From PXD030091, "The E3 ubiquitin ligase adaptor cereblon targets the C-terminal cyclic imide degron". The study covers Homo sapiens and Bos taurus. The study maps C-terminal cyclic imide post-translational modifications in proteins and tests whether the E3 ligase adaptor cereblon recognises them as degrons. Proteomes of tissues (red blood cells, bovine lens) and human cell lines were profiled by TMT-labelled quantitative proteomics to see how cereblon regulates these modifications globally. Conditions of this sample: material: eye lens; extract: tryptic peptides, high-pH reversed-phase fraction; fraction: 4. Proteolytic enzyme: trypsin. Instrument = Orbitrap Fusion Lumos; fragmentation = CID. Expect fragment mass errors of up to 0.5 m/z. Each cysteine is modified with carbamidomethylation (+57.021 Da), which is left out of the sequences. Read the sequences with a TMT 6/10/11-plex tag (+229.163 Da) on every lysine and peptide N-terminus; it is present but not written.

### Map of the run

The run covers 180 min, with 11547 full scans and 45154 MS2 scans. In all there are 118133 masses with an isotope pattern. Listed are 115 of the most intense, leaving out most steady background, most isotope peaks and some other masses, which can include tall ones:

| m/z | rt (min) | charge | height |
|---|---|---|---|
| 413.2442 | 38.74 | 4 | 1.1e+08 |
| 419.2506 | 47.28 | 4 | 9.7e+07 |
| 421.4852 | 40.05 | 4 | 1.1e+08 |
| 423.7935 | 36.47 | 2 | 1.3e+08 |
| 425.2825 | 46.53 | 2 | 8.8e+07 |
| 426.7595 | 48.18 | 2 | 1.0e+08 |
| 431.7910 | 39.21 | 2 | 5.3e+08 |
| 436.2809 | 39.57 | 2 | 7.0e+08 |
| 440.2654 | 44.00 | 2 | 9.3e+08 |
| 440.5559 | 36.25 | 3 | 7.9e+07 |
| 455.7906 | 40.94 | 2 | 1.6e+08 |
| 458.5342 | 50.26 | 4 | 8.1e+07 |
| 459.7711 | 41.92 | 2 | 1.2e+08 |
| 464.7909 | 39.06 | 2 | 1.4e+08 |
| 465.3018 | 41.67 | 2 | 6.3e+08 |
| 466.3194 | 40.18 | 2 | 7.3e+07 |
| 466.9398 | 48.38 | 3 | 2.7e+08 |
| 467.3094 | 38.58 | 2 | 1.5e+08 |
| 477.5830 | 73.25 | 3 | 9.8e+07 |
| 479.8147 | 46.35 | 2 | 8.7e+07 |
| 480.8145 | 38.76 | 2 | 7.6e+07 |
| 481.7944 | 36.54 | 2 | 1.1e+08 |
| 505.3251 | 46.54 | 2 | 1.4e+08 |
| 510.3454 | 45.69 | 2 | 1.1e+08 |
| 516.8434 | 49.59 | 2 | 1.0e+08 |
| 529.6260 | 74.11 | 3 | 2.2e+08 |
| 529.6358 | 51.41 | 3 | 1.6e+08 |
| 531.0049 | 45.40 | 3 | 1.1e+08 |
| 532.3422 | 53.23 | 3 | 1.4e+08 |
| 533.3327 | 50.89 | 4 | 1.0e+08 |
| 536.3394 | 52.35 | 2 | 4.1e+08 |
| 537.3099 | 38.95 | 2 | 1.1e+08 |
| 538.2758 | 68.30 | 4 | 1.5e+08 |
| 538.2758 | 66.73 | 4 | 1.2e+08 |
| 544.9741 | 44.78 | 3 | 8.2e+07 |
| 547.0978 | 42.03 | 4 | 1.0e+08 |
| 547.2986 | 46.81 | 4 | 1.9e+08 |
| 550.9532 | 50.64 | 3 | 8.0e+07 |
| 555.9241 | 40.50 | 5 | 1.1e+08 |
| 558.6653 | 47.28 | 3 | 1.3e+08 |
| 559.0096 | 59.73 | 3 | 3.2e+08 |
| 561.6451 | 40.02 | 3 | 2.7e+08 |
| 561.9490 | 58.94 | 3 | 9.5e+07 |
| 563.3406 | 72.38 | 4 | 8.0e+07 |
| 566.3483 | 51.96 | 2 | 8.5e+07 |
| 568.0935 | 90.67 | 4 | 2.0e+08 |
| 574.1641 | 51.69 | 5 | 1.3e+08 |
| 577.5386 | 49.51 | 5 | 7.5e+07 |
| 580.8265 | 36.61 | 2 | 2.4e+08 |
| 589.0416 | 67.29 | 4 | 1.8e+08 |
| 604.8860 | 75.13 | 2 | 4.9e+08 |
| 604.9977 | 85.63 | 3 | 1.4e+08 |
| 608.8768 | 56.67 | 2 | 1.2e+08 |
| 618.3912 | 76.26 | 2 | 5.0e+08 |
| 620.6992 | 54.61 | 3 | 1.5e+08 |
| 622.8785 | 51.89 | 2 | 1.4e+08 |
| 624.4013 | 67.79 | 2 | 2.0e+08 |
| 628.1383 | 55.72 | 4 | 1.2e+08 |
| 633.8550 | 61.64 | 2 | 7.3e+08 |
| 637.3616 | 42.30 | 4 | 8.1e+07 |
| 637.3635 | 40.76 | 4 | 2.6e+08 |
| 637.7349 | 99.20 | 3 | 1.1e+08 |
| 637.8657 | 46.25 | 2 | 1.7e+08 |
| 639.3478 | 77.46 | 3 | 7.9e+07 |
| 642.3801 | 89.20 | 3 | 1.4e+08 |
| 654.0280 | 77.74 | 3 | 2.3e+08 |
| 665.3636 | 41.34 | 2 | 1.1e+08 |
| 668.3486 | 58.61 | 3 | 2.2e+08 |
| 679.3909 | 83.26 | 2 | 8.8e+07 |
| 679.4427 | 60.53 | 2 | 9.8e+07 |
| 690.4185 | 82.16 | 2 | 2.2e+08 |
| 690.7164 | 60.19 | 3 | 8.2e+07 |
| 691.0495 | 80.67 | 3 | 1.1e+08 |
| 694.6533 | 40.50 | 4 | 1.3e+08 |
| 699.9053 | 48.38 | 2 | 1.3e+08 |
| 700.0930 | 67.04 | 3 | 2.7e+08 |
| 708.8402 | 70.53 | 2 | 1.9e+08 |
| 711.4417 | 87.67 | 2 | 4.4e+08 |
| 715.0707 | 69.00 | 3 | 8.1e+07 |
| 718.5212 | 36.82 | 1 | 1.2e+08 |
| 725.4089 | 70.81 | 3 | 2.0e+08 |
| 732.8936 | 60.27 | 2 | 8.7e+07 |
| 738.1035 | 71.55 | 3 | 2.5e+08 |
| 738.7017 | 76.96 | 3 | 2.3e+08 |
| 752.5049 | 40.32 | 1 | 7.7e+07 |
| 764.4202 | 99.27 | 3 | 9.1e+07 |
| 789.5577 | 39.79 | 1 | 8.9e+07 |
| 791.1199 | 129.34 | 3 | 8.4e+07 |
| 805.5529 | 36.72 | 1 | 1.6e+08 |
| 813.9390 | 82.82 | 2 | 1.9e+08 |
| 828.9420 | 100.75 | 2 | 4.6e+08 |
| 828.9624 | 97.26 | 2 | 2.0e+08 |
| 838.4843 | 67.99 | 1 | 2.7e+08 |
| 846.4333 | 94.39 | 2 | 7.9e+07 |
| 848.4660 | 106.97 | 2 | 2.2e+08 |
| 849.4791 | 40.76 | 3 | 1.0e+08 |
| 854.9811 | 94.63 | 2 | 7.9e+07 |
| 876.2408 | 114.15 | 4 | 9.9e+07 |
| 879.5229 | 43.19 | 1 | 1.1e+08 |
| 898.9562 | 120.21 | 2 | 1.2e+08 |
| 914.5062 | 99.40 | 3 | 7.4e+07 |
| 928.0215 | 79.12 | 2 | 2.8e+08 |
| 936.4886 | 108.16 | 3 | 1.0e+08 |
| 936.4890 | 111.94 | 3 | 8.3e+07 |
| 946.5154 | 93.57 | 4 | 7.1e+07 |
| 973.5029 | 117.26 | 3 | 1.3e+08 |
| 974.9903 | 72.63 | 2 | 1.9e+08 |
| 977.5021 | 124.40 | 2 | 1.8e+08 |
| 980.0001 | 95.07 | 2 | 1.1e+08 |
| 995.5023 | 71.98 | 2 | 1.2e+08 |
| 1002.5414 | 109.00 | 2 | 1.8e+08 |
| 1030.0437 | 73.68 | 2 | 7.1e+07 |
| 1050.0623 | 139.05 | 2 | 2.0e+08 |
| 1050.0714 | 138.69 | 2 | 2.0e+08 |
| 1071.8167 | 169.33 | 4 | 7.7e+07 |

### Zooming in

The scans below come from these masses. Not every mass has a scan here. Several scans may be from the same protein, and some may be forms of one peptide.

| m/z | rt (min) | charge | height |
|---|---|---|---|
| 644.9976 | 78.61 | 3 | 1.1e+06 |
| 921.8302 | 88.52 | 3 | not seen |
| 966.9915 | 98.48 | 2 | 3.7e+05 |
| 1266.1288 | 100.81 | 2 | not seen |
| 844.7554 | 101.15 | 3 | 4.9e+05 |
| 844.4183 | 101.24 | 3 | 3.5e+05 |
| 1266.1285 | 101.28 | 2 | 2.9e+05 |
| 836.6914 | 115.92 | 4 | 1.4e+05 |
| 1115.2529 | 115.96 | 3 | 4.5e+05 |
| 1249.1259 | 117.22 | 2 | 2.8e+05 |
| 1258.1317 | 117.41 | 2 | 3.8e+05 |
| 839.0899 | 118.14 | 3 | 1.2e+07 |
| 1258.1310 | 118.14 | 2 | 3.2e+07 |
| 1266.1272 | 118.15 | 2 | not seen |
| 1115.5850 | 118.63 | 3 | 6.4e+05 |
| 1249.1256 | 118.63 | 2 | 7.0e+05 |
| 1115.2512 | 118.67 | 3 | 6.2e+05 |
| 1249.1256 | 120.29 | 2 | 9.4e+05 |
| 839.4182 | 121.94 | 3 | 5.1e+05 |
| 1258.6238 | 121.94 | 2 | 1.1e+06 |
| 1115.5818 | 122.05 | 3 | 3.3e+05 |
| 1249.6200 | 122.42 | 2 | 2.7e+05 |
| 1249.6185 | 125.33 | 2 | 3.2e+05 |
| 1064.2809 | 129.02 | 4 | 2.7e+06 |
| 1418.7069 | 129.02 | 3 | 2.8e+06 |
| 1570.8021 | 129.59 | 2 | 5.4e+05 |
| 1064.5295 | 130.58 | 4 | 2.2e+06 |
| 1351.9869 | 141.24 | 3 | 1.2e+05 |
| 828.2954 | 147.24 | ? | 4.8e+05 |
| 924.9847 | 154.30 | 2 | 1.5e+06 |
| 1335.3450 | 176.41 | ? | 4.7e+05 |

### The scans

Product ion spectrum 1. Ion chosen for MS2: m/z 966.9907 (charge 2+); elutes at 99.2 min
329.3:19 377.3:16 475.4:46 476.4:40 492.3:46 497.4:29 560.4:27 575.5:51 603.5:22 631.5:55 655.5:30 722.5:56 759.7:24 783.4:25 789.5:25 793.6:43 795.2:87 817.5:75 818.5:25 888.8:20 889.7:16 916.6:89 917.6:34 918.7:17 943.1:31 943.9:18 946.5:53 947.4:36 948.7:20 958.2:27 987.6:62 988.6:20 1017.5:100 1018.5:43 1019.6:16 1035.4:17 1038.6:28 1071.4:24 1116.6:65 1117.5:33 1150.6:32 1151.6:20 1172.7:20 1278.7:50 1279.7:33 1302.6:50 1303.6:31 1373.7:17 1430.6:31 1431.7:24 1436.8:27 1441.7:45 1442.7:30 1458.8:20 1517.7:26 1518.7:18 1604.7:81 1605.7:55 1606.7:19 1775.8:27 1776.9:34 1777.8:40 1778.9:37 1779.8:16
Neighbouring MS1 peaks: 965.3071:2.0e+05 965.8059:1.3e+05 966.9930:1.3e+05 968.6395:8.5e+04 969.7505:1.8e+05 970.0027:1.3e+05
Identified fragments: b1 (329.3) | y3-H2O (377.3) | a3 (475.4) | y4 (492.3) | b4 (560.4) | a5 (603.5) | b5 (631.5) | y5 (655.5) | y13++ (759.7) | y6 (783.4) | a6 (789.5) | b6 (817.5) | b6 M+1 (818.5) | b7 (916.6) | b7 M+1 (917.6) | y7 (946.5) | y7 M+1 (947.4) | precursor-H2O++ (958.2) | b8 (987.6) | b8 M+1 (988.6) | y8 (1017.5) | y8 M+1 (1018.5) | y9 (1116.6) | y9 M+1 (1117.5) | b9 (1150.6) | b9 M+1 (1151.6) | b10 (1278.7) | b10 M+1 (1279.7) | y10 (1302.6) | y10 M+1 (1303.6) | y11 (1373.7) | y12 (1430.6) | y12 M+1 (1431.7) | b11 (1441.7) | b11 M+1 (1442.7) | y13 (1517.7) | y13 M+1 (1518.7) | y14 (1604.7) | y14 M+1 (1605.7)
Match: VSSGAWVAYQYPGYR
Reliability: 99%

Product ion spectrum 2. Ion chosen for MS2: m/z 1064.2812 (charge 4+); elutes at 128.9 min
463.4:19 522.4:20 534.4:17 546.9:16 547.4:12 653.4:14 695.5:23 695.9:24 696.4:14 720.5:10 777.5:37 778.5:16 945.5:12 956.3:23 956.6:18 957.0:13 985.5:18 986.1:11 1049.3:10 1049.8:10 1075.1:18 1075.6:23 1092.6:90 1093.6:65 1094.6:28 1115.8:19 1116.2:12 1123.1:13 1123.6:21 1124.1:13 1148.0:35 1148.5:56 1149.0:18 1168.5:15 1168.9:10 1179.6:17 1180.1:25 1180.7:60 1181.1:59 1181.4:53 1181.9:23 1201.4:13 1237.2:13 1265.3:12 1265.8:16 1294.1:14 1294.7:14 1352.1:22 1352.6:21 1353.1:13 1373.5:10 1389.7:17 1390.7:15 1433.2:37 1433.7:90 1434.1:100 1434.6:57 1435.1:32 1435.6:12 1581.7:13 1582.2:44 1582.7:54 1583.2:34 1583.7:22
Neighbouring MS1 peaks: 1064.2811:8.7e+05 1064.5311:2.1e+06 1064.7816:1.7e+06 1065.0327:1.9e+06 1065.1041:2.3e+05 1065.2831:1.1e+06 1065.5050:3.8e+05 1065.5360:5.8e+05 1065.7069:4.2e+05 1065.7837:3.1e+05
Identified fragments: y2 (463.4) | y3 (534.4) | y8++ (546.9) | y11++ (695.5) | y4 (720.5) | y5 (777.5) | y5 M+1 (778.5) | y8-NH3 (1075.6) | y8 (1092.6) | y8 M+1 (1093.6) | b15++ (1123.1) | b16++ (1179.6) | b18++ (1294.1) | b19++ (1352.1) | y11 (1389.7) | y11 M+1 (1390.7) | b20++ (1433.2) | b23++ (1582.2)
Match: VTLFEGENFQGCKFELNDDYPSLPSMGWASK
Reliability: 90%

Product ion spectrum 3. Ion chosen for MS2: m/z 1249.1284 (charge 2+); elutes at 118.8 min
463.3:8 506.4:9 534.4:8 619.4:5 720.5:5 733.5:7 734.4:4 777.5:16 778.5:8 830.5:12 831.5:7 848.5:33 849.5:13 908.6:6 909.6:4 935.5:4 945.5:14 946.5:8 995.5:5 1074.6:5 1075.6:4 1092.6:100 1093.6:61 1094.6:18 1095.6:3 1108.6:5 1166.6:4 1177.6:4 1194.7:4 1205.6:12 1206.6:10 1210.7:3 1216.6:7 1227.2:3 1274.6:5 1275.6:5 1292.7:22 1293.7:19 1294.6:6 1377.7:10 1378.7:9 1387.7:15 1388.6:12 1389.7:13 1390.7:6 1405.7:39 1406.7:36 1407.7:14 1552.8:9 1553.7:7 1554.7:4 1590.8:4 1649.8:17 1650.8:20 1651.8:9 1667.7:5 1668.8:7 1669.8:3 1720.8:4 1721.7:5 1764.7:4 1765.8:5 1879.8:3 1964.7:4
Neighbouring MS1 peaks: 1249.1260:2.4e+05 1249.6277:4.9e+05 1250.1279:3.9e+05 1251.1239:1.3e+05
Compared with scan 2, this peptide measures about 1756.85 Da lighter. Shared peaks include that scan's y2, y3, y4, y5, y8 and y11.
Identified fragments: y2 (463.3) | b2 (506.4) | y3 (534.4) | b3 (619.4) | y4 (720.5) | b4 (733.5) | b4 M+1 (734.4) | y5 (777.5) | y5 M+1 (778.5) | b5-H2O (830.5) | b5 (848.5) | b5 M+1 (849.5) | y6 (908.6) | y6 M+1 (909.6) | b6 (945.5) | b6 M+1 (946.5) | y7 (995.5) | y8-H2O (1074.6) | y8 (1092.6) | y8 M+1 (1093.6) | b7 (1108.6) | a8 (1177.6) | b8 or y9 (1205.6) | b9-H2O (1274.6) | b9 or y10 (1292.7) | a10 (1377.7) | b10-H2O (1387.7) | b10-H2O M+1 (1388.6) | y11 (1389.7) | y11 M+1 (1390.7) | b10 (1405.7) | b10 M+1 (1406.7) | y12 (1552.8) | y12 M+1 (1553.7) | y13 (1649.8) | y13 M+1 (1650.8) | b13 (1720.8)
Match: FELNDD(-h2o)YPSLPSMGWASK
Reliability: 80%
Other candidates: FELND(-h2o)DYPSLPSMGWASK (10%)
These differ only in where the modification sits.

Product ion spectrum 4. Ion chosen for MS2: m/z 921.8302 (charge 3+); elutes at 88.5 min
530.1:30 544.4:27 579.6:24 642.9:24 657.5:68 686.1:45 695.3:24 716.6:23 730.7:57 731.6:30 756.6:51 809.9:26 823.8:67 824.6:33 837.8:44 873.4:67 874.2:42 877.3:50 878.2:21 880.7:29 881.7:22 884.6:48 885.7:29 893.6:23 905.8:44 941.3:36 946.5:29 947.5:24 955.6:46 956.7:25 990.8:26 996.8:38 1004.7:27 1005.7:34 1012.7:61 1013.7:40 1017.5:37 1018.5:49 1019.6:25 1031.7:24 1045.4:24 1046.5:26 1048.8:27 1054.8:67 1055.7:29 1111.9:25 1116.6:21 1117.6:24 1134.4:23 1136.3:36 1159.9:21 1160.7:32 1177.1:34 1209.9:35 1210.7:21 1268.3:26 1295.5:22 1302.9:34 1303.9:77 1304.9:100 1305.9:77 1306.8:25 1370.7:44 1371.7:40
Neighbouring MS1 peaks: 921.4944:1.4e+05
Identified fragments: b6++ (530.1) | b7++ (579.6) | b10++ (695.3) | b11++ (730.7) | b12++ (823.8) | b13++ (873.4) | y7 (946.5) | y8 (1017.5) | y9 (1116.6) | y19++ (1159.9)
Match: DVGSLKVSSGAWVAYQYPGYR as its M+2 isotope
Reliability: 45%
Other candidates: DVGSLKVSSGAWVAYQ(deam)YPGYR as its M+1 isotope (10%); other (45%)
Either deamidation, or the instrument picked a heavier isotope.

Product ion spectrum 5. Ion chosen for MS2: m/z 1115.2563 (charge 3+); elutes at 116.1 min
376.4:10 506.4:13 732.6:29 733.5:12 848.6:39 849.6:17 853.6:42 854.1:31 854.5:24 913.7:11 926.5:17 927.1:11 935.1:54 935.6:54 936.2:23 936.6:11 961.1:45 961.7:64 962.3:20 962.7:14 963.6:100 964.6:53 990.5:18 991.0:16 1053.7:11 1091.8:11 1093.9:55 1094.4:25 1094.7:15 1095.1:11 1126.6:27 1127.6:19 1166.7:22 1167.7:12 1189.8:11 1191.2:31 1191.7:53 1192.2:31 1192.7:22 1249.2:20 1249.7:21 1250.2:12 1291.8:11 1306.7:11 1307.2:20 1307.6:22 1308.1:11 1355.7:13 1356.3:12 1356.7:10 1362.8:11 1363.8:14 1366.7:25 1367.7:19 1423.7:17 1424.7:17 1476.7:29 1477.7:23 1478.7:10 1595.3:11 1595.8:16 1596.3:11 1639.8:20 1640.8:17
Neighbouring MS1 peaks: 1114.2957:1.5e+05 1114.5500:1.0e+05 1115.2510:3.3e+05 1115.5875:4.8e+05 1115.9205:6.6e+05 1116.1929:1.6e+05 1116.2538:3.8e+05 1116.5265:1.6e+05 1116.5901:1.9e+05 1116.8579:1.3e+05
Identified fragments: y1 (376.4) | b2 (506.4) | y5 (732.6) | b5 (848.6) | b5 M+1 (849.6) | y14++ (961.1) | b6 (963.6) | b6 M+1 (964.6) | b7 (1126.6) | b7 M+1 (1127.6) | y18++ (1191.2) | y8 (1291.8) | b20++ (1356.3) | y9 (1362.8) | b10 (1423.7) | b10 M+1 (1424.7)
Match: FELNDDYPSLPSMGWASKDVGSLK
Reliability: 99%

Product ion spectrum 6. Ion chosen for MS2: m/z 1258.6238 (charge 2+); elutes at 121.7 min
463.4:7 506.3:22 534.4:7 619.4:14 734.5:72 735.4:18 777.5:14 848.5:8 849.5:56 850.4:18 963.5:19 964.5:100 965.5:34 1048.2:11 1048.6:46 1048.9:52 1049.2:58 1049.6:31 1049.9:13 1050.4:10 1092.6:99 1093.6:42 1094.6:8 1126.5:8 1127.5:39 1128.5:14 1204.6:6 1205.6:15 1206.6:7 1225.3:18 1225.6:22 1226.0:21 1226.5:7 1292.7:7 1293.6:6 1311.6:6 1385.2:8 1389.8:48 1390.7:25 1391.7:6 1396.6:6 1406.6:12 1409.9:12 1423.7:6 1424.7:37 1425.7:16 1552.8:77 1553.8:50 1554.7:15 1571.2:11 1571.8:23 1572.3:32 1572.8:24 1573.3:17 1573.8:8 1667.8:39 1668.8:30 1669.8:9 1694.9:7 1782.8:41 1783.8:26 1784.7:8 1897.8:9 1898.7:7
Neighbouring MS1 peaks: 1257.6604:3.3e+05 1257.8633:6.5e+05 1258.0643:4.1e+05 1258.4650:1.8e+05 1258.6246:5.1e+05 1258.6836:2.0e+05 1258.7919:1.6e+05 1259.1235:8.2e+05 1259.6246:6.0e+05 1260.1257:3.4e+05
Relative to scan 2, this peptide measures about 1737.86 Da lighter. Recurring here: scan 2's y2, y3, y5, y8 and y11.
Identified fragments: y2 (463.4) | b2 (506.3) | y3 (534.4) | b3 (619.4) | b4 (734.5) | b4 M+1 (735.4) | y5 (777.5) | b5 (849.5) | b5 M+1 (850.4) | b6 (964.5) | b6 M+1 (965.5) | y8 (1092.6) | y8 M+1 (1093.6) | b7 (1127.5) | b7 M+1 (1128.5) | y9 (1205.6) | y10 (1292.7) | b9 (1311.6) | y11 (1389.8) | y11 M+1 (1390.7) | a10 (1396.6) | b10-H2O (1406.6) | b10 (1424.7) | b10 M+1 (1425.7) | y12 (1552.8) | y12 M+1 (1553.8) | y13 (1667.8) | y13 M+1 (1668.8) | y14 (1782.8) | y14 M+1 (1783.8) | y15 (1897.8) | y15 M+1 (1898.7)
Match: FELN(deam)DDYPSLPSMGWASK
Reliability: 98%

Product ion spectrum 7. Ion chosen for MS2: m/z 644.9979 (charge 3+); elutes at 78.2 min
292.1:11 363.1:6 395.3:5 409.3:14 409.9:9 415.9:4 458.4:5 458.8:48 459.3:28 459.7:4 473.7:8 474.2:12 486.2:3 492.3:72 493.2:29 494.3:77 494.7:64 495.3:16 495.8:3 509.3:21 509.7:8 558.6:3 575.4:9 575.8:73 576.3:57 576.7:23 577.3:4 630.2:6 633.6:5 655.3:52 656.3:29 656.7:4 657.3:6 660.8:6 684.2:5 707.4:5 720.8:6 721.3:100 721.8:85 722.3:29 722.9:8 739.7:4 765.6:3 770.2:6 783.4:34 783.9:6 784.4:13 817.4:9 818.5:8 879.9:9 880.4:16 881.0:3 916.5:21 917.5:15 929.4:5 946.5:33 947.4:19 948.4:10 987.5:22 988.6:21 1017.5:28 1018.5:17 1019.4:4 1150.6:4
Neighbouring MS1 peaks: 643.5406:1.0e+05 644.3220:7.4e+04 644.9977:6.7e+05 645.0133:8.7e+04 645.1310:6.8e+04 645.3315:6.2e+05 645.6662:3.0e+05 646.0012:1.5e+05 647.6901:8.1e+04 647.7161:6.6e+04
Same neutral mass as scan 1, in a different charge state, but 21 min earlier. The peaks in common include that scan's b7, b8, b9, y4, y5, y6, y7 and y8.
Identified fragments: y3 (395.3) | b6++ (409.3) | b7++ (458.8) | y7++ (473.7) | y4 (492.3) | y4 M+1 (493.2) | b8++ (494.3) | y8++ (509.3) | b9++ (575.8) | y5 (655.3) | y5 M+1 (656.3) | b11++ (721.3) | y6 (783.4) | b6 (817.4) | b14++ (880.4) | b7 (916.5) | b7 M+1 (917.5) | y7-NH3 (929.4) | y7 (946.5) | y7 M+1 (947.4) | b8 (987.5) | y8 (1017.5) | y8 M+1 (1018.5) | b9 (1150.6)
Match: VSSGAWVAYQYPGYR
Reliability: 99%

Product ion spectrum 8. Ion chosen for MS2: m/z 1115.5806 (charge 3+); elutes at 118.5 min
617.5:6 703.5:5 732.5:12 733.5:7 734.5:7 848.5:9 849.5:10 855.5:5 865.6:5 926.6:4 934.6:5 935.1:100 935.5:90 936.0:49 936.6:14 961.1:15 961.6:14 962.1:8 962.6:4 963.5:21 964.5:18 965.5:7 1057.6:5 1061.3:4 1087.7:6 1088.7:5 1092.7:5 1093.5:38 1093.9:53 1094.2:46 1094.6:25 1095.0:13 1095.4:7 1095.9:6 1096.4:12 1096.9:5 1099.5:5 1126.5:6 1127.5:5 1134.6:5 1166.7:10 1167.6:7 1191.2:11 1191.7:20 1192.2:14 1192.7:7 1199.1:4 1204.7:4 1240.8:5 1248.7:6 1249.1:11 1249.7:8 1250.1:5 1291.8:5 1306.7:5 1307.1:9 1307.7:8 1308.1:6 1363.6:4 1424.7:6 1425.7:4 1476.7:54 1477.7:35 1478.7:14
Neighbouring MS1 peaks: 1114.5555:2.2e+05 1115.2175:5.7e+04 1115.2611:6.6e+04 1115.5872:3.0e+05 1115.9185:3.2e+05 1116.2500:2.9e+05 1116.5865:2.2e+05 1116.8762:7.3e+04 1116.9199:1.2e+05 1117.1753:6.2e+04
Against scan 5, this peptide measures about 0.97 Da heavier. The peaks in common include that scan's y5, y8, y14++ and y18++.
Identified fragments: y5 (732.5) | y5 M+1 (733.5) | b4 (734.5) | b5 (849.5) | y14++ (961.1) | y16++ (1061.3) | y18++ (1191.2) | y7 (1204.7) | y19++ (1249.1) | b18++ (1249.7) | y8 (1291.8) | b19++ (1307.1) | b10 (1424.7) | b10 M+1 (1425.7)
Match: FELN(deam)DDYPSLPSMGWASKDVGSLK
Reliability: 60%
Other candidates: other (40%)

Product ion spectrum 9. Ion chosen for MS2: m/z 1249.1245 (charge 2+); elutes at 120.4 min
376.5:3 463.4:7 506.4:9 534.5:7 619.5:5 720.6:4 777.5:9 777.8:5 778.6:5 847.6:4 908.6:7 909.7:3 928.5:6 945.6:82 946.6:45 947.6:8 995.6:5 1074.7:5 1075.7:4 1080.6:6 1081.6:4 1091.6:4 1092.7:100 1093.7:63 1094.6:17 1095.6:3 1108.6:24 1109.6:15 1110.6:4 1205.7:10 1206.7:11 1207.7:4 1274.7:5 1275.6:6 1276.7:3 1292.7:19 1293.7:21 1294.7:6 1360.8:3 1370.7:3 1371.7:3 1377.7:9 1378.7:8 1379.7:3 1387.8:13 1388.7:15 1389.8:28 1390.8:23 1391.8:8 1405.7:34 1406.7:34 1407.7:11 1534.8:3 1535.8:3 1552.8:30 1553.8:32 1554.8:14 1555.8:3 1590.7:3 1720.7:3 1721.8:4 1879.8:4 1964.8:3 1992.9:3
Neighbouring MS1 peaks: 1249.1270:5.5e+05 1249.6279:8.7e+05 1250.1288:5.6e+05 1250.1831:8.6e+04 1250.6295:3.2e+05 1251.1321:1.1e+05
Identified fragments: y1 (376.5) | y2 (463.4) | b2 (506.4) | y3 (534.5) | b3 (619.5) | y4 (720.6) | y5 (777.5) | y6 (908.6) | y6 M+1 (909.7) | b6-NH3 (928.5) | b6 (945.6) | b6 M+1 (946.6) | y7 (995.6) | y8-H2O (1074.7) | a7 (1080.6) | b7-NH3 (1091.6) | y8 (1092.7) | y8 M+1 (1093.7) | b7 (1108.6) | b7 M+1 (1109.6) | y9 or b8 (1205.7) | b9-NH3 (1275.6) | b9-NH3 M+1 (1276.7) | b9 or y10 (1292.7) | y11-H2O (1371.7) | a10 (1377.7) | b10-H2O (1387.8) | b10-NH3 (1388.7) | y11 (1389.8) | y11 M+1 (1390.8) | b10 (1405.7) | b10 M+1 (1406.7) | y12-H2O (1534.8) | y12 (1552.8) | y12 M+1 (1553.8) | b13 (1720.7)
Match: FELNDD(-h2o)YPSLPSMGWASK
Reliability: 45%
Other candidates: FELND(-h2o)DYPSLPSMGWASK (40%); other (15%)
These differ only in where the modification sits.

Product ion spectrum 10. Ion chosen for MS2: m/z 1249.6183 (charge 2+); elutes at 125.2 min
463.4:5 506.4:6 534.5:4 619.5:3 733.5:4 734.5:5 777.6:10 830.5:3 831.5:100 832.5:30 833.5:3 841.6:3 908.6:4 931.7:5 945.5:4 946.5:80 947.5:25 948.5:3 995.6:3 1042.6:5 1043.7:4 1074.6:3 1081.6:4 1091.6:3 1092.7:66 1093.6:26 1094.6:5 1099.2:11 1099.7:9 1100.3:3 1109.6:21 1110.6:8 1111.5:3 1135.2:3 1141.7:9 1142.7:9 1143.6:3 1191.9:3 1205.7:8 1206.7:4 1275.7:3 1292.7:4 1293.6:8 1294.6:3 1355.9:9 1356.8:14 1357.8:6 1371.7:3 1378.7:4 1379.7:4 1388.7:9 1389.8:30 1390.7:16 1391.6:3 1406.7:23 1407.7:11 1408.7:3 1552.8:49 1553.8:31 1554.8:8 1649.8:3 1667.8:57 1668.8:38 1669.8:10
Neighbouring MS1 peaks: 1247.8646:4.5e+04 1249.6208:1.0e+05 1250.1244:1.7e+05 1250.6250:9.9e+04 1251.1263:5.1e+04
Relative to scan 6, the neutral mass is about 18.01 Da lighter. Recurring here: that scan's y3, y5, y8, y9, y10, y11, y12 and y13. Shifted by that mass: that scan's b5 to 831.5, b6 to 946.5, b7 to 1109.6, b9 to 1293.6, b10 to 1406.7.
Identified fragments: y2 (463.4) | b2 (506.4) | y3 (534.5) | b3 (619.5) | y5 (777.6) | b5 (831.5) | b5 M+1 (832.5) | y6 (908.6) | b6 (946.5) | b6 M+1 (947.5) | y7 (995.6) | y8-H2O (1074.6) | a7 (1081.6) | b7-H2O (1091.6) | y8 (1092.7) | y8 M+1 (1093.6) | b7 (1109.6) | b7 M+1 (1110.6) | y9 (1205.7) | y10 (1292.7) | b9 (1293.6) | b9 M+1 (1294.6) | y11-H2O (1371.7) | a10 (1378.7) | b10-H2O (1388.7) | y11 (1389.8) | y11 M+1 (1390.7) | b10 (1406.7) | b10 M+1 (1407.7) | y12 (1552.8) | y12 M+1 (1553.8) | y13-H2O (1649.8) | y13 (1667.8) | y13 M+1 (1668.8)
Match: FELN(-nh3)DDYPSLPSMGWASK
Reliability: 65%
Other candidates: other (35%)

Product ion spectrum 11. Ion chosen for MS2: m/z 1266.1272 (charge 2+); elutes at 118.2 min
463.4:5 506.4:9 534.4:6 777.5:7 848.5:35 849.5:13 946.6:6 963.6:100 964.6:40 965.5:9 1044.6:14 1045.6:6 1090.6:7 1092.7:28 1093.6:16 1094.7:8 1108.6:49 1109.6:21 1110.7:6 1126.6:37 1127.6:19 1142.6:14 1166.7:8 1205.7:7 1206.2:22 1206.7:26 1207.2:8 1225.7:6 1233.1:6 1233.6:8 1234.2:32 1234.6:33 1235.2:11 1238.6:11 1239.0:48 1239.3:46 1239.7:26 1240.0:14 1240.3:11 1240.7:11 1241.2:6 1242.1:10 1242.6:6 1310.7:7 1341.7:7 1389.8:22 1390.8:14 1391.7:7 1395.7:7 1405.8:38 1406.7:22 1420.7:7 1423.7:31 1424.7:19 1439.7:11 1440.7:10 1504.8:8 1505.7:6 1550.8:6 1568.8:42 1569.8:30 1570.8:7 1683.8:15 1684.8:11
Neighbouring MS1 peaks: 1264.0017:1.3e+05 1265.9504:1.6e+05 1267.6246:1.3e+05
Compared with scan 6, this peptide measures about 15.01 Da heavier. Recurring here: scan 6's b2, y2, y3 and y5.
Identified fragments: y2 (463.4) | b2 (506.4) | y3 (534.4) | y5 (777.5) | b5 (848.5) | b5 M+1 (849.5) | b6-NH3 (946.6) | b6 (963.6) | b6 M+1 (964.6) | y8-H2O (1090.6) | y8 (1108.6) | b7 (1126.6) | b7 M+1 (1127.6) | b8-H2O (1205.7) | b8-NH3 (1206.7) | b9 (1310.7) | a10 (1395.7) | y11 (1405.8) | b10 (1423.7) | b10 M+1 (1424.7) | y12-H2O (1550.8) | y12 (1568.8) | y12 M+1 (1569.8) | y13 (1683.8) | y13 M+1 (1684.8)
Match: FELNDDYPSLPSM(ox)GWASK
Reliability: 99%

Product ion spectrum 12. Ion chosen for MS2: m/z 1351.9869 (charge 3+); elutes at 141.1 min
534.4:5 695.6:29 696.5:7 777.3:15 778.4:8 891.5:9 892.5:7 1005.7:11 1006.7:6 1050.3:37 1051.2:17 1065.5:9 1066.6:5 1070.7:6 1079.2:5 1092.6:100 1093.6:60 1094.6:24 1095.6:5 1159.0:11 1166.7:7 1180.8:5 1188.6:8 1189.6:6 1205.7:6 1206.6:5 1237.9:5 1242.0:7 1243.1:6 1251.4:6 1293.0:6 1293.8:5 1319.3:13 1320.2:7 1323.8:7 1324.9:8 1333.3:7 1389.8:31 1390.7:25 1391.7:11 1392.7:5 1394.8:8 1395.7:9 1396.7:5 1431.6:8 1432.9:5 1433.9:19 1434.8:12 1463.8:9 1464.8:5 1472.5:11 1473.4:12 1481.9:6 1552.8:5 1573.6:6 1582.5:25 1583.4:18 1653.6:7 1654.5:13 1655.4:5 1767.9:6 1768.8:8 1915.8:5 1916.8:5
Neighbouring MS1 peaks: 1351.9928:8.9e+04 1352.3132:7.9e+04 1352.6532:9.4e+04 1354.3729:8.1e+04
Compared with scan 2, the neutral mass is about 200.16 Da lighter. Shared peaks include scan 2's y3, y5, y8, y11 and y11++. Shifted by that mass, divided by the ion's charge: that scan's b20++ to 1333.3 (b18++ here), b23++ to 1481.9 (b21++ here).
Identified fragments: y3 (534.4) | y11++ (695.6) | y5 (777.3) | y5 M+1 (778.4) | y6-NH3 or a6 (891.5) | y16++ (1005.7) | y8 (1092.6) | y8 M+1 (1093.6) | a8 (1166.7) | y9-NH3 (1188.6) | y9-NH3 M+1 (1189.6) | y9 (1205.7) | y9 M+1 (1206.6) | b18++ (1333.3) | y11 (1389.8) | y11 M+1 (1390.7) | b10-NH3 (1394.8) | b10-NH3 M+1 (1395.7) | b21++ (1481.9) | y12 (1552.8) | b11 (1768.8) | b12 (1915.8) | b12 M+1 (1916.8)
Match: LFEGENFQGCKFELNDDYPSLPSMGWASK
Reliability: 90%

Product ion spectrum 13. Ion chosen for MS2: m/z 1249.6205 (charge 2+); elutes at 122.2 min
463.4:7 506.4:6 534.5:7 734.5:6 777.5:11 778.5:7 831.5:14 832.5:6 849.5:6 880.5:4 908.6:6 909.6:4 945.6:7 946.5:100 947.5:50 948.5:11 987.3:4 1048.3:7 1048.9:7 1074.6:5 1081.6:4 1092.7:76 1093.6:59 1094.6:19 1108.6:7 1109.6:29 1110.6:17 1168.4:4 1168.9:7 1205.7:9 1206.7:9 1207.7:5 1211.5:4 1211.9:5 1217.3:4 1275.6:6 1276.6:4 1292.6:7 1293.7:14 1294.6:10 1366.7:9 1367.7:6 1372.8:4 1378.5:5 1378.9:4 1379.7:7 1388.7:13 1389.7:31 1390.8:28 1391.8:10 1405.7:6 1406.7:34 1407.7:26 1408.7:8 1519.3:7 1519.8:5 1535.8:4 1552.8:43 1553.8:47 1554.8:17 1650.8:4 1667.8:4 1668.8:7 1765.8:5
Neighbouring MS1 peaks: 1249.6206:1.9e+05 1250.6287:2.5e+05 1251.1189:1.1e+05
Against scan 6, this peptide measures about 18.01 Da lighter. Shared peaks include scan 6's y3, y5, y8, y9, y10, y11, y12 and y13. Shifted by that mass: scan 6's b5 to 831.5, b6 to 946.5, b7 to 1109.6, b9 to 1293.7, b10 to 1406.7.
Identified fragments: y2 (463.4) | b2 (506.4) | y3 (534.5) | y5 (777.5) | y5 M+1 (778.5) | b5 (831.5) | b5 M+1 (832.5) | y6 (908.6) | b6 (946.5) | b6 M+1 (947.5) | y8-H2O (1074.6) | a7 (1081.6) | y8 (1092.7) | y8 M+1 (1093.6) | b7 (1109.6) | b7 M+1 (1110.6) | y9 (1205.7) | b8 (1206.7) | b8 M+1 (1207.7) | b9-H2O (1275.6) | y10 (1292.6) | b9 (1293.7) | b9 M+1 (1294.6) | y11-NH3 (1372.8) | b10-H2O (1388.7) | y11 (1389.7) | y11 M+1 (1390.8) | b10 (1406.7) | b10 M+1 (1407.7) | y12-NH3 (1535.8) | y12 (1552.8) | y12 M+1 (1553.8) | y13 (1667.8)
Match: FELN(-nh3)DDYPSLPSMGWASK
Reliability: 70%
Other candidates: other (30%)

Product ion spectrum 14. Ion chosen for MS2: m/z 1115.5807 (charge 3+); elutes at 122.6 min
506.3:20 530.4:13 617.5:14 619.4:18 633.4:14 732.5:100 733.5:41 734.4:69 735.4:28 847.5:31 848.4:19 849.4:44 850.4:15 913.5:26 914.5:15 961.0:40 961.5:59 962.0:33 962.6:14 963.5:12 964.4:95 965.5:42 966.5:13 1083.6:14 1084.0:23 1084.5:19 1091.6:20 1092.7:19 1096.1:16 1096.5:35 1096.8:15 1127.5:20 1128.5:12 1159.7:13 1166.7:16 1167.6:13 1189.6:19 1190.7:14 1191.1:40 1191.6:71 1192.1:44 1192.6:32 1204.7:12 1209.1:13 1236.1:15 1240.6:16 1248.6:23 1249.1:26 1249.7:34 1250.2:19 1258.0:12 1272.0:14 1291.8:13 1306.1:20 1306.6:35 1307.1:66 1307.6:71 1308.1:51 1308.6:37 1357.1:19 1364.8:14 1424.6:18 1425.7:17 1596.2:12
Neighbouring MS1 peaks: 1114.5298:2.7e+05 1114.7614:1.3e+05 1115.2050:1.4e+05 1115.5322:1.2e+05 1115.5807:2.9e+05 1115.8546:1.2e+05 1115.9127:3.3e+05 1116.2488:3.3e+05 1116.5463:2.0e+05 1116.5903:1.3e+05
Compared with scan 5, the neutral mass is about 0.97 Da heavier. Shared peaks include scan 5's b2, y5, y8, y14++ and y18++.
Identified fragments: b2 (506.3) | b3 (619.4) | y4 (633.4) | y5 (732.5) | y5 M+1 (733.5) | b4 (734.4) | b4 M+1 (735.4) | y6 (847.5) | y6 M+1 (848.4) | b5 (849.4) | b5 M+1 (850.4) | y14++ (961.5) | b6 (964.4) | b6 M+1 (965.5) | b7 (1127.5) | b7 M+1 (1128.5) | y18++ (1191.6) | y7 (1204.7) | y19++ (1248.6) | b18++ (1249.7) | y8 (1291.8) | y20++ (1306.1) | b19++ (1307.6) | b20++ (1357.1) | b10 (1424.6) | b10 M+1 (1425.7)
Match: FELN(deam)DDYPSLPSMGWASKDVGSLK
Reliability: 95%

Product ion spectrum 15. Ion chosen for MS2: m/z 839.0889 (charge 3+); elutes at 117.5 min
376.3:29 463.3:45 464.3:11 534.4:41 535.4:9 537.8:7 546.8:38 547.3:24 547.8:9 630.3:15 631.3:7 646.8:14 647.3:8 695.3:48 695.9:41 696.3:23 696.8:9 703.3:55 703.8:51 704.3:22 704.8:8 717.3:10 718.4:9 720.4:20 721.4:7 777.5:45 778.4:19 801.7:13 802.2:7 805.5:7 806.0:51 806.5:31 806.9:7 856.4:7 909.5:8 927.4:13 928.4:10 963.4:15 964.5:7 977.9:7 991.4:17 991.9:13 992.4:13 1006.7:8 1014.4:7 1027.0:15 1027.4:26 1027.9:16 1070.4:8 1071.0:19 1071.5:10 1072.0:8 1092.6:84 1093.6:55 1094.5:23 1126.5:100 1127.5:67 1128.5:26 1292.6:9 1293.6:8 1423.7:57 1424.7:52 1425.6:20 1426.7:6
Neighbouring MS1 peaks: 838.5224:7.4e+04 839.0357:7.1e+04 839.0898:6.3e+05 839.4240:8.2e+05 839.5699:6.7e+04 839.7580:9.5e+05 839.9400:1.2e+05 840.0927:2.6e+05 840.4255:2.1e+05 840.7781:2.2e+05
Relative to scan 6, this peptide measures about 0.99 Da lighter. The peaks in common include that scan's y2, y3, y5 and y8.
Identified fragments: y1 (376.3) | y2 (463.3) | y2 M+1 (464.3) | y3 (534.4) | y3 M+1 (535.4) | y8++ (546.8) | y10++ or b9-H2O++ (646.8) | y11++ (695.3) | b10-H2O++ (703.3) | y4 (720.4) | y4 M+1 (721.4) | y5 (777.5) | y5 M+1 (778.4) | b6 (963.4) | b6 M+1 (964.5) | b15++ (991.4) | b16++ (1027.4) | b17++ (1071.0) | y8 (1092.6) | y8 M+1 (1093.6) | b7 (1126.5) | b7 M+1 (1127.5) | y10 or b9-H2O (1292.6) | b10 (1423.7) | b10 M+1 (1424.7)
Match: FELNDDYPSLPSMGWASK
Reliability: 99%

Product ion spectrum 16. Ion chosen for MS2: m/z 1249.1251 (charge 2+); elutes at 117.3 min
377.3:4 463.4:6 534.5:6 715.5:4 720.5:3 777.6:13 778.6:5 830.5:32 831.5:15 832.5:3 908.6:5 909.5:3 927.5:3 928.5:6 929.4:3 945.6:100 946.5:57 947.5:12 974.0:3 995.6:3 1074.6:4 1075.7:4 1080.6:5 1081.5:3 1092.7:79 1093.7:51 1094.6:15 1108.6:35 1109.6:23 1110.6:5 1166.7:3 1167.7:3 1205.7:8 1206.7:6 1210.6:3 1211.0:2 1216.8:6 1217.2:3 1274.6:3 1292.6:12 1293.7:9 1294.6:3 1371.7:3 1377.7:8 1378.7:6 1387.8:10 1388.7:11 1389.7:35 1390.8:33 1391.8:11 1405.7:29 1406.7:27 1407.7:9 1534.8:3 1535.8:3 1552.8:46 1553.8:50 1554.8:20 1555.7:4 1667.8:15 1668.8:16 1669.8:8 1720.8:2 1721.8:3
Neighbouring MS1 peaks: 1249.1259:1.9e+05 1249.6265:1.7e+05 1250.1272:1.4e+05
Against scan 15, the neutral mass is about 18.01 Da lighter. Shared peaks include scan 15's y2, y3, y4, y5 and y8. Moved by the same mass: scan 15's b6 to 945.6, b7 to 1108.6, b10 to 1405.7.
Identified fragments: b1 (377.3) | y2 (463.4) | y3 (534.5) | b4 (715.5) | y4 (720.5) | y5 (777.6) | y5 M+1 (778.6) | b5 (830.5) | b5 M+1 (831.5) | y6 (908.6) | y6 M+1 (909.5) | b6-H2O (927.5) | b6-NH3 (928.5) | b6-NH3 M+1 (929.4) | b6 (945.6) | b6 M+1 (946.5) | y7 (995.6) | y8-H2O (1074.6) | y8-NH3 (1075.7) | a7 (1080.6) | y8 (1092.7) | y8 M+1 (1093.7) | b7 (1108.6) | b7 M+1 (1109.6) | b9-H2O (1274.6) | b9 or y10 (1292.6) | y11-H2O (1371.7) | a10 (1377.7) | b10-H2O (1387.8) | b10-NH3 (1388.7) | y11 (1389.7) | y11 M+1 (1390.8) | b10 (1405.7) | b10 M+1 (1406.7) | y12-H2O (1534.8) | y12 (1552.8) | y12 M+1 (1553.8) | y13 (1667.8) | y13 M+1 (1668.8) | b13 (1720.8) | b13 M+1 (1721.8)
Match: FE(-h2o)LNDDYPSLPSMGWASK
Reliability: 75%
Other candidates: FELND(-h2o)DYPSLPSMGWASK (10%); other (15%)
These differ only in where the modification sits.

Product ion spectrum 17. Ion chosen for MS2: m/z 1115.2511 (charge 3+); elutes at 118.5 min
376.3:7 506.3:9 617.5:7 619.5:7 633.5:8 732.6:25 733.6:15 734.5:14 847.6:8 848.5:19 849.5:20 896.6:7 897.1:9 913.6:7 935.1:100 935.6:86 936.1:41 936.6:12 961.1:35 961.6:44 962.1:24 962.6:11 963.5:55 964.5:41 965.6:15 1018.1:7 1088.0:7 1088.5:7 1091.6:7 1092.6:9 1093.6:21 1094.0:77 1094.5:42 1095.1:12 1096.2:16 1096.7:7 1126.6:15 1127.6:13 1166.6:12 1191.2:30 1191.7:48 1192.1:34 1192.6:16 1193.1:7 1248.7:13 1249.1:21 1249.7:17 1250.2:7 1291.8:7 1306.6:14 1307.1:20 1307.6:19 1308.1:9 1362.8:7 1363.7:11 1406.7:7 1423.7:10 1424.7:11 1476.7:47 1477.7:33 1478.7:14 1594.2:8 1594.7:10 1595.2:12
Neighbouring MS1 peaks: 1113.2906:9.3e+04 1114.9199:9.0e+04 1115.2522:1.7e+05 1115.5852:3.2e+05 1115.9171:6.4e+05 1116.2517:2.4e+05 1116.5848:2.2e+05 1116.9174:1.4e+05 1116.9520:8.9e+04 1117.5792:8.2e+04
Same precursor as scan 5, but 2 min later. The peaks in common include scan 5's b7, b10, y1, y5, y8, y9, y14++ and y18++.
Identified fragments: y1 (376.3) | b2 (506.3) | b3 (619.5) | y4 (633.5) | y5 (732.6) | y6 (847.6) | b5 (848.5) | a6 (935.6) | y14++ (961.1) | b6 (963.5) | b6 M+1 (964.5) | b7 (1126.6) | b7 M+1 (1127.6) | y18++ (1191.2) | y19++ (1248.7) | y8 (1291.8) | b19++ (1307.1) | y9 (1362.8) | y21++ (1363.7) | b10-NH3 (1406.7) | b10 (1423.7) | b10 M+1 (1424.7)
Match: FELNDDYPSLPSMGWASKDVGSLK
Reliability: 99%

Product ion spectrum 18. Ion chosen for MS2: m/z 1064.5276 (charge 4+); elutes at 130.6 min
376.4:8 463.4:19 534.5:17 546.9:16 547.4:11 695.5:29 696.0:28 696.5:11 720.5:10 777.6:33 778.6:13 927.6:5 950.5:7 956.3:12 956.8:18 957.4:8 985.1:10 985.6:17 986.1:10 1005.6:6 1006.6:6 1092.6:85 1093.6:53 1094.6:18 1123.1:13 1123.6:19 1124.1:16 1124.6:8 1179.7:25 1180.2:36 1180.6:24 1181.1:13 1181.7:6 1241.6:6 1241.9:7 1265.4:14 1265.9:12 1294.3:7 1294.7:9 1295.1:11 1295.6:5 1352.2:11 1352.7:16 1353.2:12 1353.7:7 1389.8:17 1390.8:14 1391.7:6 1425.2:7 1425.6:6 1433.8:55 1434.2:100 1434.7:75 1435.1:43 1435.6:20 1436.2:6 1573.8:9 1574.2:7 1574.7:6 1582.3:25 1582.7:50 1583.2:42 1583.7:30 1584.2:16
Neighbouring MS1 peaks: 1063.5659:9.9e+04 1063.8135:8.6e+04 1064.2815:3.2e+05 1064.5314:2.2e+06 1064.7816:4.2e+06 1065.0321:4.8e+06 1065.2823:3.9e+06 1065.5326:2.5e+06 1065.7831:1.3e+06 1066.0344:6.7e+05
Identified fragments: y1 (376.4) | y2 (463.4) | y3 (534.5) | y8++ (546.9) | y11++ (695.5) | y4 (720.5) | y5 (777.6) | y5 M+1 (778.6) | b13++ (985.6) | y8 (1092.6) | y8 M+1 (1093.6) | b15++ (1123.6) | b16++ (1180.2) | b18++ (1295.1) | b19++ (1352.2) | y11 (1389.8) | y11 M+1 (1390.8) | b20++ (1433.8) | b23++ (1582.7)
Match: VTLFEGEN(deam)FQGCKFELNDDYPSLPSMGWASK
Reliability: 30%
Other candidates: VTLFEGENFQ(deam)GCKFELNDDYPSLPSMGWASK (25%); VTLFEGENFQGCKFELN(deam)DDYPSLPSMGWASK (20%); other (25%)
These differ only in where the modification sits.

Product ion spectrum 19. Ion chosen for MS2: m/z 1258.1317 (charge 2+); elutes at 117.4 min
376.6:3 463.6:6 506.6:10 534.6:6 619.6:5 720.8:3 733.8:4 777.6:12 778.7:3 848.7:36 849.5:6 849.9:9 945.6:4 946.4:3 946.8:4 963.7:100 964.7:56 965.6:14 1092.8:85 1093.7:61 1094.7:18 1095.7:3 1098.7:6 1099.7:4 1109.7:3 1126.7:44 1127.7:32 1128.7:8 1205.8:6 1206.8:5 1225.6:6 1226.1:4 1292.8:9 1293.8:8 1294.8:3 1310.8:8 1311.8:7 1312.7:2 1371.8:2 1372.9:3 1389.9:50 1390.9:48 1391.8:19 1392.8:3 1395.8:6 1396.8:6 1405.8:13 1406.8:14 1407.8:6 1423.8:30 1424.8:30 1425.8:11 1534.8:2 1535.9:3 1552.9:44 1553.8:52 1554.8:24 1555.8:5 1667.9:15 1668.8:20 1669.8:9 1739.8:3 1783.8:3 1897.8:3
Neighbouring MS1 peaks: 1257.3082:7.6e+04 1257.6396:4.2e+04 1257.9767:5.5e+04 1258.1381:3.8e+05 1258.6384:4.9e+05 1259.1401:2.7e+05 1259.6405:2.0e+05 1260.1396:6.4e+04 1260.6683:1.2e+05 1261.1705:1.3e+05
The same neutral mass as scan 15, in a different charge state and at about the same time. Shared peaks include that scan's b7, b10, y1, y2, y3, y4, y5 and y8.
Identified fragments: y1 (376.6) | y2 (463.6) | b2 (506.6) | y3 (534.6) | b3 (619.6) | y4 (720.8) | b4 (733.8) | y5 (777.6) | y5 M+1 (778.7) | b5 (848.7) | b5 M+1 (849.5) | b6-H2O (945.6) | b6 (963.7) | b6 M+1 (964.7) | y8 (1092.8) | y8 M+1 (1093.7) | a7 (1098.7) | b7-NH3 (1109.7) | b7 (1126.7) | b7 M+1 (1127.7) | y10 or b9-H2O (1292.8) | b9 (1310.8) | b9 M+1 (1311.8) | y11-H2O (1371.8) | y11-NH3 (1372.9) | y11 (1389.9) | y11 M+1 (1390.9) | a10 (1395.8) | b10-H2O (1405.8) | b10-NH3 (1406.8) | b10-NH3 M+1 (1407.8) | b10 (1423.8) | b10 M+1 (1424.8) | y12-H2O (1534.8) | y12-NH3 (1535.9) | y12 (1552.9) | y12 M+1 (1553.8) | y13 (1667.9)
Match: FELNDDYPSLPSMGWASK
Reliability: 99%

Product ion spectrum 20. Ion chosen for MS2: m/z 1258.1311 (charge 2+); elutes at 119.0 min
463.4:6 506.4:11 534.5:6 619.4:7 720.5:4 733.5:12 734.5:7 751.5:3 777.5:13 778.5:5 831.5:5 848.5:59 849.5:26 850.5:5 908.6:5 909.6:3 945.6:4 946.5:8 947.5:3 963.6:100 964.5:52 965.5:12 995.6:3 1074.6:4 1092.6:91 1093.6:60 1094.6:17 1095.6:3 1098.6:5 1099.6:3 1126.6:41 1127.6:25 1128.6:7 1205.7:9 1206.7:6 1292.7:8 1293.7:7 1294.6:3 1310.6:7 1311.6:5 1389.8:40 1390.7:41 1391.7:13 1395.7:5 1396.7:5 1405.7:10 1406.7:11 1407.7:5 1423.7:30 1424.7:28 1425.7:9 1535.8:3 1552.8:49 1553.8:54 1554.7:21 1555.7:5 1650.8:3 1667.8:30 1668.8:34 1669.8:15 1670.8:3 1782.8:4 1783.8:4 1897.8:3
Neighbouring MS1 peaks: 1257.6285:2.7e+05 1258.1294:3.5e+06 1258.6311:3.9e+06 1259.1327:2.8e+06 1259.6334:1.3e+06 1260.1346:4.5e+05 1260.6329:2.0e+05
The same precursor as scan 19, but 2 min later. Shared peaks include scan 19's y2, y3, y4, y5, y8, y11, y12 and y13.
Identified fragments: y2 (463.4) | b2 (506.4) | y3 (534.5) | b3 (619.4) | y4 (720.5) | b4 (733.5) | b4 M+1 (734.5) | y5 (777.5) | y5 M+1 (778.5) | b5-NH3 (831.5) | b5 (848.5) | b5 M+1 (849.5) | y6 (908.6) | y6 M+1 (909.6) | b6-H2O (945.6) | b6-NH3 (946.5) | b6-NH3 M+1 (947.5) | b6 (963.6) | b6 M+1 (964.5) | y7 (995.6) | y8-H2O (1074.6) | y8 (1092.6) | y8 M+1 (1093.6) | a7 (1098.6) | b7 (1126.6) | b7 M+1 (1127.6) | b8-H2O or y9 (1205.7) | y10 or b9-H2O (1292.7) | b9 (1310.6) | b9 M+1 (1311.6) | y11 (1389.8) | y11 M+1 (1390.7) | a10 (1395.7) | b10-H2O (1405.7) | b10-NH3 (1406.7) | b10-NH3 M+1 (1407.7) | b10 (1423.7) | b10 M+1 (1424.7) | y12-NH3 (1535.8) | y12 (1552.8) | y12 M+1 (1553.8) | y13-NH3 (1650.8) | y13 (1667.8) | y13 M+1 (1668.8) | y14 (1782.8) | y14 M+1 (1783.8)
Match: FELNDDYPSLPSMGWASK
Reliability: 99%

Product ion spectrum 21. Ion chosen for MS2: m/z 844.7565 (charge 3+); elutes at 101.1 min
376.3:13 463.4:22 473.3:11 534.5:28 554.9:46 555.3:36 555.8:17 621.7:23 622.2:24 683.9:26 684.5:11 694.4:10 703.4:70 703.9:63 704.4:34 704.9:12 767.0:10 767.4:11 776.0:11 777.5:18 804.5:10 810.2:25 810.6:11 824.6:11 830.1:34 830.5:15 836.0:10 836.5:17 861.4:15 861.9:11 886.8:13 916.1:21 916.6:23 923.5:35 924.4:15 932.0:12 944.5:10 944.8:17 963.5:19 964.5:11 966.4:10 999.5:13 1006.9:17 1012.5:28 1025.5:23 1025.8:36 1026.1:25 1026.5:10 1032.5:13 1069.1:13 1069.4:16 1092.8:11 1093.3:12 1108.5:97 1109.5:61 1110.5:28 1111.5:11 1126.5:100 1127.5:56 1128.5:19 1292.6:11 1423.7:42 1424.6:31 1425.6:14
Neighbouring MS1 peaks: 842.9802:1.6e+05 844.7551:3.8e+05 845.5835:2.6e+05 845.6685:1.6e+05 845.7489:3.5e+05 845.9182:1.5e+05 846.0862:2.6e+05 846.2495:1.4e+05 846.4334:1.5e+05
Identified fragments: y1 (376.3) | y2 (463.4) | y3 (534.5) | y8++ (554.9) | y5 (777.5) | b12++ (804.5) | y6 (924.4) | b6 (963.5) | b6 M+1 (964.5) | b15++ (999.5) | b16-H2O++ (1026.1) | y8 (1108.5) | y8 M+1 (1109.5) | b7 (1126.5) | b7 M+1 (1127.5) | b9-H2O (1292.6) | b10 (1423.7) | b10 M+1 (1424.6)
Match: FELNDDYPSLPSM(ox)GWASK as its M+1 isotope
Reliability: 90%

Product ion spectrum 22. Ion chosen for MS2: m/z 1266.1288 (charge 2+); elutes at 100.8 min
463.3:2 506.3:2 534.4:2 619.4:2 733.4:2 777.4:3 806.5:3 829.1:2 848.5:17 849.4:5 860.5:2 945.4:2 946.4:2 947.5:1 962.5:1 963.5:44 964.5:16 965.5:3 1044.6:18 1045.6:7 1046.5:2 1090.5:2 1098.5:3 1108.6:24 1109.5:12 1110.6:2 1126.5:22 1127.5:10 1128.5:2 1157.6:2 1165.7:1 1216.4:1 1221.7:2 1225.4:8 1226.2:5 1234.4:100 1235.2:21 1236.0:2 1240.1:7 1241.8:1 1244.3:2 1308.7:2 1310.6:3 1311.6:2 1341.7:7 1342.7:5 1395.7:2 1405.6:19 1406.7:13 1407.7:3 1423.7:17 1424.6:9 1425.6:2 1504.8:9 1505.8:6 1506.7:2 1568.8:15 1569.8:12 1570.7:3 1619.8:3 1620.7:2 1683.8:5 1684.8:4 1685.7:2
The same precursor as scan 11, but 17 min earlier. Recurring here: that scan's b7, b9, b10, y2, y5, y8, y12 and y13.
Identified fragments: y2 (463.3) | b2 (506.3) | b4 (733.4) | y5 (777.4) | b5 (848.5) | b5 M+1 (849.4) | b6-H2O (945.4) | b6-NH3 (946.4) | b6-NH3 M+1 (947.5) | b6 (963.5) | b6 M+1 (964.5) | a7 (1098.5) | y8 (1108.6) | b7 (1126.5) | b7 M+1 (1127.5) | y9 (1221.7) | b9 (1310.6) | b9 M+1 (1311.6) | a10 (1395.7) | y11 or b10-H2O (1405.6) | b10 (1423.7) | b10 M+1 (1424.6) | y12 (1568.8) | y12 M+1 (1569.8) | y13 (1683.8) | y13 M+1 (1684.8)
Match: FELNDDYPSLPSM(ox)GWASK
Reliability: 99%

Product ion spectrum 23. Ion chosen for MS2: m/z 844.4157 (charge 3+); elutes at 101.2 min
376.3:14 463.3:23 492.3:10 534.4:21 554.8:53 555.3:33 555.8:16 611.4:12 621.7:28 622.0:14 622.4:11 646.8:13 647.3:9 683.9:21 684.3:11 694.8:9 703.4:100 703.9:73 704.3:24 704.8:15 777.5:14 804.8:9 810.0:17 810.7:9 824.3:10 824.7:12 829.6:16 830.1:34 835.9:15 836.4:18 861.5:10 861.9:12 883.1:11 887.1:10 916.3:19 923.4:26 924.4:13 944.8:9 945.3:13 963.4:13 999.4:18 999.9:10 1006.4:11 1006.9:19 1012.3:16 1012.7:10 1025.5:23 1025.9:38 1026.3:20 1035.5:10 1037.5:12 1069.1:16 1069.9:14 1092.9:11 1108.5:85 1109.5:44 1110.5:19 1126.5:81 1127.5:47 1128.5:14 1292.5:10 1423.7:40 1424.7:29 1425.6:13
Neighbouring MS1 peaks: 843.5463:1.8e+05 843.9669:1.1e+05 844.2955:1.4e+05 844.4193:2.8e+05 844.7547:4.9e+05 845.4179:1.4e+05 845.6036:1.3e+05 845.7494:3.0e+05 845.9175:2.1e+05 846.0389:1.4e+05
Same neutral mass as scan 11, at another charge, but 17 min earlier. Recurring here: that scan's b6, b7, b10, y2, y3, y5 and y8.
Identified fragments: y1 (376.3) | y2 (463.3) | y3 (534.4) | y8++ (554.8) | y9++ (611.4) | y11++ (703.9) | y5 (777.5) | b6 (963.4) | b15++ (999.4) | b16-H2O++ (1025.9) | b16++ (1035.5) | y8 (1108.5) | y8 M+1 (1109.5) | b7 (1126.5) | b7 M+1 (1127.5) | b10 (1423.7) | b10 M+1 (1424.7)
Match: FELNDDYPSLPSM(ox)GWASK
Reliability: 90%

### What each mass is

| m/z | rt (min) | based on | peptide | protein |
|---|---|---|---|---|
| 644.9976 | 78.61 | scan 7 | VSSGAWVAYQYPGYR | CRYBA2 |
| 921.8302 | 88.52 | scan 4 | DVGSLKVSSGAWVAYQYPGYR as its M+2 isotope (only a guess) | CRYBA2, if the peptide is right |
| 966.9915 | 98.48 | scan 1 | VSSGAWVAYQYPGYR | CRYBA2 |
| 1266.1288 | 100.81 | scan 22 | FELNDDYPSLPSM(ox)GWASK | CRYBA2 |
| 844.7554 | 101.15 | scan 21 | FELNDDYPSLPSM(ox)GWASK as its M+1 isotope | CRYBA2 |
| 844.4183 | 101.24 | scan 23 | FELNDDYPSLPSM(ox)GWASK | CRYBA2 |
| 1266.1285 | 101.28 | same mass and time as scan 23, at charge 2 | FELNDDYPSLPSM(ox)GWASK | CRYBA2 |
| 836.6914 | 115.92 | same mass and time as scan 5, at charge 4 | FELNDDYPSLPSMGWASKDVGSLK | CRYBA2 |
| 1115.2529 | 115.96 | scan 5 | FELNDDYPSLPSMGWASKDVGSLK | CRYBA2 |
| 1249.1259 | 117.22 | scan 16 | FE(-h2o)LNDDYPSLPSMGWASK (site uncertain) | CRYBA2 |
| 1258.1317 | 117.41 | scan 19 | FELNDDYPSLPSMGWASK | CRYBA2 |
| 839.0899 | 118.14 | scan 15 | FELNDDYPSLPSMGWASK | CRYBA2 |
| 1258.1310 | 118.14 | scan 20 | FELNDDYPSLPSMGWASK | CRYBA2 |
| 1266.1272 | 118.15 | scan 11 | FELNDDYPSLPSM(ox)GWASK | CRYBA2 |
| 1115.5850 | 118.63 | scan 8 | FELN(deam)DDYPSLPSMGWASKDVGSLK (uncertain) | CRYBA2, if the peptide is right |
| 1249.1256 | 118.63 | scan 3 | FELNDD(-h2o)YPSLPSMGWASK (site uncertain) | CRYBA2 |
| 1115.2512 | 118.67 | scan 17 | FELNDDYPSLPSMGWASKDVGSLK | CRYBA2 |
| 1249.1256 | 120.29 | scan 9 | FELNDD(-h2o)YPSLPSMGWASK (site uncertain) | CRYBA2 |
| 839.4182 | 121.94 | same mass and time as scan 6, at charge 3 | FELN(deam)DDYPSLPSMGWASK | CRYBA2 |
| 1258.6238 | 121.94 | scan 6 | FELN(deam)DDYPSLPSMGWASK | CRYBA2 |
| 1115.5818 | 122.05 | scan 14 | FELN(deam)DDYPSLPSMGWASKDVGSLK | CRYBA2 |
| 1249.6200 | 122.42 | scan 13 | FELN(-nh3)DDYPSLPSMGWASK (uncertain) | CRYBA2, if the peptide is right |
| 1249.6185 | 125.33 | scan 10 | FELN(-nh3)DDYPSLPSMGWASK (uncertain) | CRYBA2, if the peptide is right |
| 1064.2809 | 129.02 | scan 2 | VTLFEGENFQGCKFELNDDYPSLPSMGWASK | CRYBA2 |
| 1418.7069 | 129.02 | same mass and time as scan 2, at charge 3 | VTLFEGENFQGCKFELNDDYPSLPSMGWASK | CRYBA2 |
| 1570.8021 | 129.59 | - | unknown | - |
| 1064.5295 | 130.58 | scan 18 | VTLFEGEN(deam)FQGCKFELNDDYPSLPSMGWASK (only a guess) | CRYBA2, if the peptide is right |
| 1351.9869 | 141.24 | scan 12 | LFEGENFQGCKFELNDDYPSLPSMGWASK | CRYBA2 |
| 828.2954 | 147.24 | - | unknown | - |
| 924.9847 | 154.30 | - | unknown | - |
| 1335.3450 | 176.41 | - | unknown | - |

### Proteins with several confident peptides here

- Scans 1, 2, 3, 5, 6, 7, 9, 11, 12, 14, 15, 16, 17, 19, 20, 21, 22 and 23: 5 peptides of Beta-crystallin A2 (CRYBA2, P26444). These scans cover residues 108-159 of its 197 residues. Scans 4, 8, 10, 13 and 18 may belong here too.